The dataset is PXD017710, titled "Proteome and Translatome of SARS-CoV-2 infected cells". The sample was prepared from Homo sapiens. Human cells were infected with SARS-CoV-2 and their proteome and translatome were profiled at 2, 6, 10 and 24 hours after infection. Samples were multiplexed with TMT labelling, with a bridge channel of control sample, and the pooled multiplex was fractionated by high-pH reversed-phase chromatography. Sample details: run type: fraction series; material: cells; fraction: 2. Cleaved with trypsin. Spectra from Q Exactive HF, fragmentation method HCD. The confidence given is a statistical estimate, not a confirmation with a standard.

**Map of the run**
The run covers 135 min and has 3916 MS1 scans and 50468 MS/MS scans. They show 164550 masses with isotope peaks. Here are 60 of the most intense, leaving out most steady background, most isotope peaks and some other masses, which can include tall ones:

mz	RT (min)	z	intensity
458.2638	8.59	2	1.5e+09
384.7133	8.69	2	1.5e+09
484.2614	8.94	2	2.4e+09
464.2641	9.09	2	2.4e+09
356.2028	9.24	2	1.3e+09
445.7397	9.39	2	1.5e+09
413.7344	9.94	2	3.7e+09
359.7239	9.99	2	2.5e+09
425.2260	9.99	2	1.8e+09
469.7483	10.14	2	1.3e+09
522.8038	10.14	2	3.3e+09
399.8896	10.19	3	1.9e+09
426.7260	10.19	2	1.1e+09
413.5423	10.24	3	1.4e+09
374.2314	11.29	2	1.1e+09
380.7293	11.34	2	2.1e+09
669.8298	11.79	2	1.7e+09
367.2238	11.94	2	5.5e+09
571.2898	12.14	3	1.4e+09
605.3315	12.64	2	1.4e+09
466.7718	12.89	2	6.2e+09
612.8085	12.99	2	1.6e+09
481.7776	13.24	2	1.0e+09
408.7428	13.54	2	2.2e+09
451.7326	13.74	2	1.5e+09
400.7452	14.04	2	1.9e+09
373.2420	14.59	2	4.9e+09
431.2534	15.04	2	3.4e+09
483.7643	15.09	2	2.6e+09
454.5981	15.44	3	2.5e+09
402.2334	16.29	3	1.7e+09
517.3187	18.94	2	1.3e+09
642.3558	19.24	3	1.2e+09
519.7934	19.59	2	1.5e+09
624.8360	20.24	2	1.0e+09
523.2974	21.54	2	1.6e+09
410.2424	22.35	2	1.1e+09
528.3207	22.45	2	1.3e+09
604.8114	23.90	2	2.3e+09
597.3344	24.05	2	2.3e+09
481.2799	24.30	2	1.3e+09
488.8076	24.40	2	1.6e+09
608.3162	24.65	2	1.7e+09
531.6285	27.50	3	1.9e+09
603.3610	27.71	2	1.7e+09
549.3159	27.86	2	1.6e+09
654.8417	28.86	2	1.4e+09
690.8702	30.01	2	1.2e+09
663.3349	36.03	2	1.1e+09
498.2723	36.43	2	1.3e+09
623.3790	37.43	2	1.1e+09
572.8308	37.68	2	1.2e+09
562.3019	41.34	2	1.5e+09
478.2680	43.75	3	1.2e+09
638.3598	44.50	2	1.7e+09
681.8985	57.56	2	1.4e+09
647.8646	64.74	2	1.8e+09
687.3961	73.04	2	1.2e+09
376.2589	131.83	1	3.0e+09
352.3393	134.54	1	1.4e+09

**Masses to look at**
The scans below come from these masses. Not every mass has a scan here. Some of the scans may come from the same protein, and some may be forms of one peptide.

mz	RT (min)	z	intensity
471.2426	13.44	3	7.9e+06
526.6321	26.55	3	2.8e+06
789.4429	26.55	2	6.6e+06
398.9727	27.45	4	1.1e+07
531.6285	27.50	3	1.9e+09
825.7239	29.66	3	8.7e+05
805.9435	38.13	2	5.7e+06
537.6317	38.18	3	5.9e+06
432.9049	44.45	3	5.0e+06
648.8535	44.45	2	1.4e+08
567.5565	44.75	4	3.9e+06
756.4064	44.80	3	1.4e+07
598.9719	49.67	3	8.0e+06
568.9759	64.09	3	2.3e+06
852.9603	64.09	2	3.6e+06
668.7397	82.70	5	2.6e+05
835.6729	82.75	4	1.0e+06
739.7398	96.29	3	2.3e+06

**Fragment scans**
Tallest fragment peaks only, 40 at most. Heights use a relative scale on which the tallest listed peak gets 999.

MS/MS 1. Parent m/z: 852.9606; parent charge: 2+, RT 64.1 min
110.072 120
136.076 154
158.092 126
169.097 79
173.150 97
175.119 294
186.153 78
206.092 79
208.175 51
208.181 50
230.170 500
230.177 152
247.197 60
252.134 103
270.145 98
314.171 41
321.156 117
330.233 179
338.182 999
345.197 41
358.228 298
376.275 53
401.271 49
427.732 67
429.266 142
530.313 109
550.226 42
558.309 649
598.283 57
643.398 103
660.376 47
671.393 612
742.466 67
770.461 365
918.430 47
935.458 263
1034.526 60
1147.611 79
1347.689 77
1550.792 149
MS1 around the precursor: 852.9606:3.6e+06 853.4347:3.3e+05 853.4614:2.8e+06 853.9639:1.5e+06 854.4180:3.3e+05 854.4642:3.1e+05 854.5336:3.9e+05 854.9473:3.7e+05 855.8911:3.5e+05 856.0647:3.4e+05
Interpretation: (+229.16)-QAELVPATVNDYR
Reliability: 99%
Close rivals: none
Source protein: Small subunit processome component 20 homolog (UTP20, O75691)
Fragment ions: y1 at 175.119, y2 at 338.182, y8 at 935.458, y9 at 1034.526, y10 at 1147.611, y12 at 1347.689, b1 at 358.228, b2 at 429.266, b3 at 558.309, b4 at 671.393, b5 at 770.461, y1-NH3 at 158.092, y2-NH3 at 321.156, y4-NH3 at 550.226, y8-NH3 at 918.430, a1 at 330.233, a2 at 401.271, a3 at 530.313, a4 at 643.398, a5 at 742.466, internal-PA at 169.097, internal-PAT-H2O at 252.134, internal-PAT at 270.145, internal-AEL at 314.171, internal-PATVND at 598.283, imm Y at 136.076, tag ion at 230.170

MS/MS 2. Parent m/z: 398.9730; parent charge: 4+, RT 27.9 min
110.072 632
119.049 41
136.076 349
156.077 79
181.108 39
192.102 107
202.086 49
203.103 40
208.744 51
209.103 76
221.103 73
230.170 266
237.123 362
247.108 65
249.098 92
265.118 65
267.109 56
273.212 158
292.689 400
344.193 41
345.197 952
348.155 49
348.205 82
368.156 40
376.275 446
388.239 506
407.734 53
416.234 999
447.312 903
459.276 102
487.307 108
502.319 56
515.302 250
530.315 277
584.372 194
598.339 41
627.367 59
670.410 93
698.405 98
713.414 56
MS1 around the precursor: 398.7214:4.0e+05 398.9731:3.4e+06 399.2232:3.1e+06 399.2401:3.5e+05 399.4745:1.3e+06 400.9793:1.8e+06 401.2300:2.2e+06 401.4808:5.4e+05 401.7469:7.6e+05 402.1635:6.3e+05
Interpretation: (+229.16)-DAVTYTEHAK(+229.16)
Reliability: 99%
Close rivals: none
Source protein: Histone H4 (H4C1, P62805)
Fragment ions: y1 at 376.275, y2 at 447.312, y3 at 584.372, y3^2 at 292.689, y4 at 713.414, y5^2 at 407.734, b1 at 345.197, b2 at 416.234, b3 at 515.302, y4-H2O^2 at 348.205, b4-H2O at 598.339, a2 at 388.239, a3 at 487.307, internal-HA-CO at 181.108, internal-HA at 209.103, internal-TY-CO at 237.123, internal-TY-H2O at 247.108, internal-EH-H2O at 249.098, internal-TY at 265.118, internal-EH at 267.109, internal-TEH at 368.156, imm H at 110.072, imm Y at 136.076, tag ion at 230.170

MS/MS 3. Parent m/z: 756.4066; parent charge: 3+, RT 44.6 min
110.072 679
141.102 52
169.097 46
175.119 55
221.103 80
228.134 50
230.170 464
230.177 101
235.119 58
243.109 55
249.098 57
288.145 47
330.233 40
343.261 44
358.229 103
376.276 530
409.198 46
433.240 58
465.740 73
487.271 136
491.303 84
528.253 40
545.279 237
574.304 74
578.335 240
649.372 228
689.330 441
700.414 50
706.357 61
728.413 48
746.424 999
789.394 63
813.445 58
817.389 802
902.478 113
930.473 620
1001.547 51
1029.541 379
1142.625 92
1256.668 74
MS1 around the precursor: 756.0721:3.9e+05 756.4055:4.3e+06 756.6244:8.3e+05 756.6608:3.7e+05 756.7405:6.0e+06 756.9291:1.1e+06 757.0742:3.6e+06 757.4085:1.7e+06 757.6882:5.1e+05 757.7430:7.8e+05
Interpretation: (+229.16)-QESDQLVLNQHPASDK(+229.16)
Reliability: 99%
Close rivals: none
Source protein: Desmoplakin (DSP, P15924)
Fragment ions: y1 at 376.276, y2 at 491.303, y3 at 578.335, y4 at 649.372, y5 at 746.424, b1 at 358.229, b2 at 487.271, b3 at 574.304, b4 at 689.330, b5 at 817.389, b6 at 930.473, b7 at 1029.541, b8 at 1142.625, b9 at 1256.668, y5-H2O at 728.413, y6-H2O^2 at 433.240, a1 at 330.233, a5 at 789.394, a6 at 902.478, a7 at 1001.547, internal-PA-CO at 141.102, internal-PA at 169.097, internal-LN at 228.134, internal-HP at 235.119, internal-NQ at 243.109, imm H at 110.072, tag ion at 230.170

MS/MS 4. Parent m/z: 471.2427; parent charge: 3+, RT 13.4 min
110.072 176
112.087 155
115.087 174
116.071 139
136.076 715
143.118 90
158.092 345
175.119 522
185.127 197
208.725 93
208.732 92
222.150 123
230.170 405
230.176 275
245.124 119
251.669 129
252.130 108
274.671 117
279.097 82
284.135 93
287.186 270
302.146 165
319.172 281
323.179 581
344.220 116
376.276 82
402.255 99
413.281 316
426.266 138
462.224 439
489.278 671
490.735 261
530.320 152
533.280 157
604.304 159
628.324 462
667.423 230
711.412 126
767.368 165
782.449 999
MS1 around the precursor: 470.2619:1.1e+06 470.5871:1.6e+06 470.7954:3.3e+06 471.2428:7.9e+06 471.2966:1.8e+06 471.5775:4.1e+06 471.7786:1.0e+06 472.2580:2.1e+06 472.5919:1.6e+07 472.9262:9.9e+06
Interpretation: (+229.16)-GRSDYDGIGSR
Reliability: 99%
Close rivals: none
Source protein: ATP-dependent RNA helicase DDX3X (DDX3X, O00571)
Fragment ions: y1 at 175.119, y3 at 319.172, y5 at 489.278, y6 at 604.304, y7 at 767.368, b2^2 at 222.150, b3 at 530.320, b4^2 at 323.179, b6^2 at 462.224, b7^2 at 490.735, y1-NH3 at 158.092, y2-NH3 at 245.124, y3-NH3 at 302.146, b2-NH3 at 426.266, b4-NH3 at 628.324, internal-DY at 279.097, imm R-NH3 at 112.087, imm Y at 136.076, tag ion at 230.170

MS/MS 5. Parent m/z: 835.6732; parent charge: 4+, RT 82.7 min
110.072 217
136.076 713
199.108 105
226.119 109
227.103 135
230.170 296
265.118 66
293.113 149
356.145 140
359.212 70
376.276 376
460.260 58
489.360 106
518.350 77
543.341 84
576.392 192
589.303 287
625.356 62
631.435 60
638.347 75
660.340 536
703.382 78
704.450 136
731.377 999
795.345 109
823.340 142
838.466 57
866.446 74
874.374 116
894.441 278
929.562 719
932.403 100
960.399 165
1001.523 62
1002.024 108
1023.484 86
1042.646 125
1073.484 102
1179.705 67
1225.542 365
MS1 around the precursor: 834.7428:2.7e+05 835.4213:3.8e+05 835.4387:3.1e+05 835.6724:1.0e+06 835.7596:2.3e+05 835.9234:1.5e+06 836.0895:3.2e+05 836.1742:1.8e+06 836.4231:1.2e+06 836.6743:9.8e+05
Interpretation: (+229.16)-ETEAAYESDIPEELC(+57.02)GHHLPQQSLK(+229.16)
Reliability: 99%
Close rivals: none
Source protein: DIS3-like exonuclease 2 (DIS3L2, Q8IYB7)
Fragment ions: y1 at 376.276, y2 at 489.360, y3 at 576.392, y4 at 704.450, y6 at 929.562, y7 at 1042.646, y8 at 1179.705, y15^2 at 1001.523, b1 at 359.212, b2 at 460.260, b3 at 589.303, b4 at 660.340, b5 at 731.377, b6 at 894.441, b7 at 1023.484, b9 at 1225.542, a5 at 703.382, a6 at 866.446, internal-PE-CO at 199.108, internal-PQ at 226.119, internal-PE at 227.103, internal-YE-CO at 265.118, internal-YE at 293.113, internal-PEE at 356.145, imm H at 110.072, imm Y at 136.076, tag ion at 230.170, y15^2 M+1 at 1002.024

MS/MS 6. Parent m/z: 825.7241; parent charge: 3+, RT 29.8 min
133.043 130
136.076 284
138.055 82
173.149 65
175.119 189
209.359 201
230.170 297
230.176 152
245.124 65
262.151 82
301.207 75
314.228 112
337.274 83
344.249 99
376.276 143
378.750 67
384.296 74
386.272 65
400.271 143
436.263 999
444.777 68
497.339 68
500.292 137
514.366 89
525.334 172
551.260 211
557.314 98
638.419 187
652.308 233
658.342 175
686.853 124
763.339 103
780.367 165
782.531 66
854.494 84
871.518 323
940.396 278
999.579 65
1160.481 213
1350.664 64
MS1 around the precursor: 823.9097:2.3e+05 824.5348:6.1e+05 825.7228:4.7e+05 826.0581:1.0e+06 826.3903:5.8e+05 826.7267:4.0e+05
Interpretation: (+229.16)-RGVITDQNSDGYC(+57.02)QTGTMSR
Reliability: 99%
Close rivals: none
Source protein: Desmoplakin (DSP, P15924)
Fragment ions: y1 at 175.119, y2 at 262.151, y5 at 551.260, y6 at 652.308, y7 at 780.367, y8 at 940.396, y10 at 1160.481, b1 at 386.272, b5^2 at 378.750, b6 at 871.518, b6^2 at 436.263, b7 at 999.579, b7^2 at 500.292, b8^2 at 557.314, b10^2 at 658.342, b11^2 at 686.853, y2-NH3 at 245.124, y7-NH3 at 763.339, b3-NH3 at 525.334, b4-NH3 at 638.419, b6-NH3 at 854.494, a3 at 514.366, imm C(cam) at 133.043, imm Y at 136.076, tag ion at 230.170

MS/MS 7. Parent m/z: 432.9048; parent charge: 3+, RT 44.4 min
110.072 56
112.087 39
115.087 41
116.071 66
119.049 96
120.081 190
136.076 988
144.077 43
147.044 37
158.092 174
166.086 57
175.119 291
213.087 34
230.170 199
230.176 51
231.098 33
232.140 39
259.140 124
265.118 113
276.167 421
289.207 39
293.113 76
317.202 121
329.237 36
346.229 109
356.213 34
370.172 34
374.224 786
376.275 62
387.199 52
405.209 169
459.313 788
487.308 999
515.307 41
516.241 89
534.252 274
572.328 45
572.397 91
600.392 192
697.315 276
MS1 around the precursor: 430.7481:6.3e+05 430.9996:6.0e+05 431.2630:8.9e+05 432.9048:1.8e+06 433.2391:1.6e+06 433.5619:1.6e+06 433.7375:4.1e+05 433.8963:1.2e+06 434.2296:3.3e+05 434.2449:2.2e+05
Interpretation: (+229.16)-SGLIYEETR
Reliability: 99%
Close rivals: none
Source protein: Histone H4 (H4C1, P62805)
Fragment ions: y1 at 175.119, y2 at 276.167, y3 at 405.209, y4 at 534.252, y5 at 697.315, b1 at 317.202, b2 at 374.224, b3 at 487.308, b4 at 600.392, y1-NH3 at 158.092, y2-NH3 at 259.140, y3-H2O at 387.199, y4-H2O at 516.241, b2-H2O at 356.213, a1 at 289.207, a2 at 346.229, a3 at 459.313, a4 at 572.397, internal-ET-H2O at 213.087, internal-ET at 231.098, internal-YE-CO at 265.118, internal-YE at 293.113, imm R-NH3 at 112.087, imm Y at 136.076, tag ion at 230.170

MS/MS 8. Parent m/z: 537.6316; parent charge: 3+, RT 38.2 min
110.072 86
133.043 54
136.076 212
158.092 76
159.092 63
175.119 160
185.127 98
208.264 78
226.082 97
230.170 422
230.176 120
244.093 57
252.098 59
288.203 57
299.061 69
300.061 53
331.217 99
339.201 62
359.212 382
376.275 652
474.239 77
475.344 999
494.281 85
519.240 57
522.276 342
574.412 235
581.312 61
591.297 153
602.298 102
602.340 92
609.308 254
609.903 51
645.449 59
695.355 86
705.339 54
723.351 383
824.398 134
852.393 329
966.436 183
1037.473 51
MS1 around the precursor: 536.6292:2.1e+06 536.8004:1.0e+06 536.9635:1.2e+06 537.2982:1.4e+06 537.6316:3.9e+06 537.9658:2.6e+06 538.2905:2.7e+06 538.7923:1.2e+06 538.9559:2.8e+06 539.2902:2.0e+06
Interpretation: (+229.16)-EYSNENAVVK(+229.16)
Reliability: 99%
Close rivals: none
Source protein: Receptor-interacting serine/threonine-protein kinase 1 (RIPK1, Q13546)
Fragment ions: y1 at 376.275, y2 at 475.344, y3 at 574.412, y4 at 645.449, b1 at 359.212, b2 at 522.276, b3 at 609.308, b4 at 723.351, b5 at 852.393, b6 at 966.436, b7 at 1037.473, b3-H2O at 591.297, b4-H2O at 705.339, a1 at 331.217, a2 at 494.281, a3 at 581.312, a4 at 695.355, a5 at 824.398, internal-NE-H2O at 226.082, internal-NE at 244.093, imm Y at 136.076, tag ion at 230.170

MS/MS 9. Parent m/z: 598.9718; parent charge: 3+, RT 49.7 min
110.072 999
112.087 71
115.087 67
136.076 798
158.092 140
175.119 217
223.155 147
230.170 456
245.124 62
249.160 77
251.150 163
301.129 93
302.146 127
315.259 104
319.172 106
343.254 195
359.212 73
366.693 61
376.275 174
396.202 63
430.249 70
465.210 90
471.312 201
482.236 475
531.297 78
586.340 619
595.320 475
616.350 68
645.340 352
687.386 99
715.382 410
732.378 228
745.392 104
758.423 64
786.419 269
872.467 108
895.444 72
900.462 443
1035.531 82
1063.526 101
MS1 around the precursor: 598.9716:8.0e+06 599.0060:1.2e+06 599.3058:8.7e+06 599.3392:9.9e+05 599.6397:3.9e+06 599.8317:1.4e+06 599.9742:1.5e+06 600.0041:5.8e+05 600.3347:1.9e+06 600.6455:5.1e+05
Interpretation: (+229.16)-LQDEANYHLYGSR
Reliability: 99%
Close rivals: none
Source protein: Receptor-interacting serine/threonine-protein kinase 1 (RIPK1, Q13546)
Fragment ions: y1 at 175.119, y3 at 319.172, y4 at 482.236, y5 at 595.320, y6 at 732.378, y6^2 at 366.693, y7 at 895.444, b1 at 343.254, b2 at 471.312, b3 at 586.340, b4 at 715.382, b5 at 786.419, b6 at 900.462, b7 at 1063.526, y1-NH3 at 158.092, y2-NH3 at 245.124, y3-NH3 at 302.146, y4-NH3 at 465.210, a1 at 315.259, a4 at 687.386, a5 at 758.423, a6 at 872.467, a7 at 1035.531, internal-HL-CO at 223.155, internal-HL at 251.150, internal-YH at 301.129, imm H at 110.072, imm R-NH3 at 112.087, imm Y at 136.076, tag ion at 230.170

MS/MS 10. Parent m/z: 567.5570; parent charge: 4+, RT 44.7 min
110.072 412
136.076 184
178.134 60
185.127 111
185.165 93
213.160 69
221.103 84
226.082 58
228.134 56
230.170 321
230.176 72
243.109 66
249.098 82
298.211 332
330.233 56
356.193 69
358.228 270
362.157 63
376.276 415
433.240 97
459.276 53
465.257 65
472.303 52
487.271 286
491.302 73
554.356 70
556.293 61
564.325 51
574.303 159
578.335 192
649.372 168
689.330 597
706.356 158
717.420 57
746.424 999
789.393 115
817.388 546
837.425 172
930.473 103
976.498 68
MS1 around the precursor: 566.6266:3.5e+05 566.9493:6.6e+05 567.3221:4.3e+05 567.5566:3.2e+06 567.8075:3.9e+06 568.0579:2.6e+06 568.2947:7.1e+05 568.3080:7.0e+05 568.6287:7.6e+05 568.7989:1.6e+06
Same neutral mass as scan 3, at another charge and at about the same time. The peaks in common include that scan's b4, b5, b6, y1, y2, y3, y4 and y5.
Interpretation: (+229.16)-QESDQLVLNQHPASDK(+229.16)
Reliability: 99%
Close rivals: none
Source protein: Desmoplakin (DSP, P15924)
Fragment ions: y1 at 376.276, y2 at 491.302, y3 at 578.335, y4 at 649.372, y5 at 746.424, b1 at 358.228, b2 at 487.271, b3 at 574.303, b4 at 689.330, b5 at 817.388, b6 at 930.473, y6-H2O^2 at 433.240, b3-H2O at 556.293, a1 at 330.233, a2 at 459.276, a5 at 789.393, internal-LV-CO at 185.165, internal-LV at 213.160, internal-LN at 228.134, internal-NQ at 243.109, internal-LNQ at 356.193, imm H at 110.072, tag ion at 230.170

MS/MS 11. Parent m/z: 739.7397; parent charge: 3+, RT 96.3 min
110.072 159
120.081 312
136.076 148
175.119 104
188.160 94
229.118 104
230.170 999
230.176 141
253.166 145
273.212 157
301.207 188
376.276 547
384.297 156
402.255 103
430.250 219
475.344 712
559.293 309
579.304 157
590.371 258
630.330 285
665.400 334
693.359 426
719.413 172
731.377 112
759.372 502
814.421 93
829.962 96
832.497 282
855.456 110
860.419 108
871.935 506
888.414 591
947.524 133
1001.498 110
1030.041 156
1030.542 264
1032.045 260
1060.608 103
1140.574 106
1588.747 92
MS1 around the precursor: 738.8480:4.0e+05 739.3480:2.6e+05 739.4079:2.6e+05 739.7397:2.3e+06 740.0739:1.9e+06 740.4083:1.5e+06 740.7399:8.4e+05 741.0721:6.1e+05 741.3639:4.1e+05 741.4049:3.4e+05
Interpretation: (+229.16)-AEEAEELRLDLEDVK(+229.16)
Reliability: 99%
Close rivals: none
Source protein: TATA element modulatory factor (TMF1, P82094)
Fragment ions: y1 at 376.276, y2 at 475.344, y3 at 590.371, y4 at 719.413, y5 at 832.497, y6 at 947.524, y7 at 1060.608, y9^2 at 665.400, y12^2 at 829.962, b1 at 301.207, b2 at 430.250, b3 at 559.293, b4 at 630.330, b5 at 759.372, b6 at 888.414, b7 at 1001.498, b8^2 at 579.304, b10^2 at 693.359, b12^2 at 814.421, b13^2 at 871.935, b8-NH3 at 1140.574, a1 at 273.212, a2 at 402.255, a5 at 731.377, a6 at 860.419, internal-LD at 229.118, tag ion at 230.170

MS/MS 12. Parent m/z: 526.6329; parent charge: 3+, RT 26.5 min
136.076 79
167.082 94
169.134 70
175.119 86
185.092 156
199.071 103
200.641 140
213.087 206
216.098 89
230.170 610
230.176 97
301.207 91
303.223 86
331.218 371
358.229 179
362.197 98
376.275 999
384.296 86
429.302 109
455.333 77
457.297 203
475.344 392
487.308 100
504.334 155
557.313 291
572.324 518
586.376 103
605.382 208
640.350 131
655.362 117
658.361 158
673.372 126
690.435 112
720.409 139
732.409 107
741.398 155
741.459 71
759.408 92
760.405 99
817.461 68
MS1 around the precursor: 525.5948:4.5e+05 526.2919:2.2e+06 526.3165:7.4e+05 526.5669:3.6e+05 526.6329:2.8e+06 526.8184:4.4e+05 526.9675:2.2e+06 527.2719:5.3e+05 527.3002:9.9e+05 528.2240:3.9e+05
Interpretation: (+229.16)-TPETTESQVK(+229.16)
Reliability: 99%
Close rivals: none
Source protein: TATA element modulatory factor (TMF1, P82094)
Fragment ions: y1 at 376.275, y2 at 475.344, y4 at 690.435, b1 at 331.218, b3 at 557.313, b4 at 658.361, b5 at 759.408, y3-NH3 at 586.376, b4-H2O at 640.350, b5-H2O at 741.398, a1 at 303.223, internal-SQ at 216.098, tag ion at 230.170

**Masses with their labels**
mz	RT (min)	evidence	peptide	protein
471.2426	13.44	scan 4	(+229.16)-GRSDYDGIGSR	DDX3X
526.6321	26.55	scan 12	(+229.16)-TPETTESQVK(+229.16)	TMF1
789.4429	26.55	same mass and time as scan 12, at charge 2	(+229.16)-TPETTESQVK(+229.16)	TMF1
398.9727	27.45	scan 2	(+229.16)-DAVTYTEHAK(+229.16)	H4C1
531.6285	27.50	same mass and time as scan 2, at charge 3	(+229.16)-DAVTYTEHAK(+229.16)	H4C1
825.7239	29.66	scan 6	(+229.16)-RGVITDQNSDGYC(+57.02)QTGTMSR	DSP
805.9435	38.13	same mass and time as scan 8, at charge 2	(+229.16)-EYSNENAVVK(+229.16)	RIPK1
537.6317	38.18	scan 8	(+229.16)-EYSNENAVVK(+229.16)	RIPK1
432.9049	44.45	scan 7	(+229.16)-SGLIYEETR	H4C1
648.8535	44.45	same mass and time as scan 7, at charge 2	(+229.16)-SGLIYEETR	H4C1
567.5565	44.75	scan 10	(+229.16)-QESDQLVLNQHPASDK(+229.16)	DSP
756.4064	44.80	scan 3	(+229.16)-QESDQLVLNQHPASDK(+229.16)	DSP
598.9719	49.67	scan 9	(+229.16)-LQDEANYHLYGSR	RIPK1
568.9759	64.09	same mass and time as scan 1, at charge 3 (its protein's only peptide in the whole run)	(+229.16)-QAELVPATVNDYR	UTP20 (rests on one peptide)
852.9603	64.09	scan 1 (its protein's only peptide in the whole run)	(+229.16)-QAELVPATVNDYR	UTP20 (rests on one peptide)
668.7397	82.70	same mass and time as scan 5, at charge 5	(+229.16)-ETEAAYESDIPEELC(+57.02)GHHLPQQSLK(+229.16)	DIS3L2
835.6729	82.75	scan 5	(+229.16)-ETEAAYESDIPEELC(+57.02)GHHLPQQSLK(+229.16)	DIS3L2
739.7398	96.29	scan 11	(+229.16)-AEEAEELRLDLEDVK(+229.16)	TMF1

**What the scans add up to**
- Scans 2 and 7: 2 peptides of Histone H4 (H4C1, P62805). These scans cover residues 48-56 and 69-78 of its 103 residues.
- Scans 3, 6 and 10: 2 peptides of Desmoplakin (DSP, P15924). These scans cover residues 45-64 and 331-346 of its 2871 residues.
- Scans 8 and 9: 2 peptides of Receptor-interacting serine/threonine-protein kinase 1 (RIPK1, Q13546). These scans cover residues 307-316 and 378-390 of its 671 residues.
- Scans 11 and 12: 2 peptides of TATA element modulatory factor (TMF1, P82094). These scans cover residues 144-153 and 1063-1077 of its 1093 residues.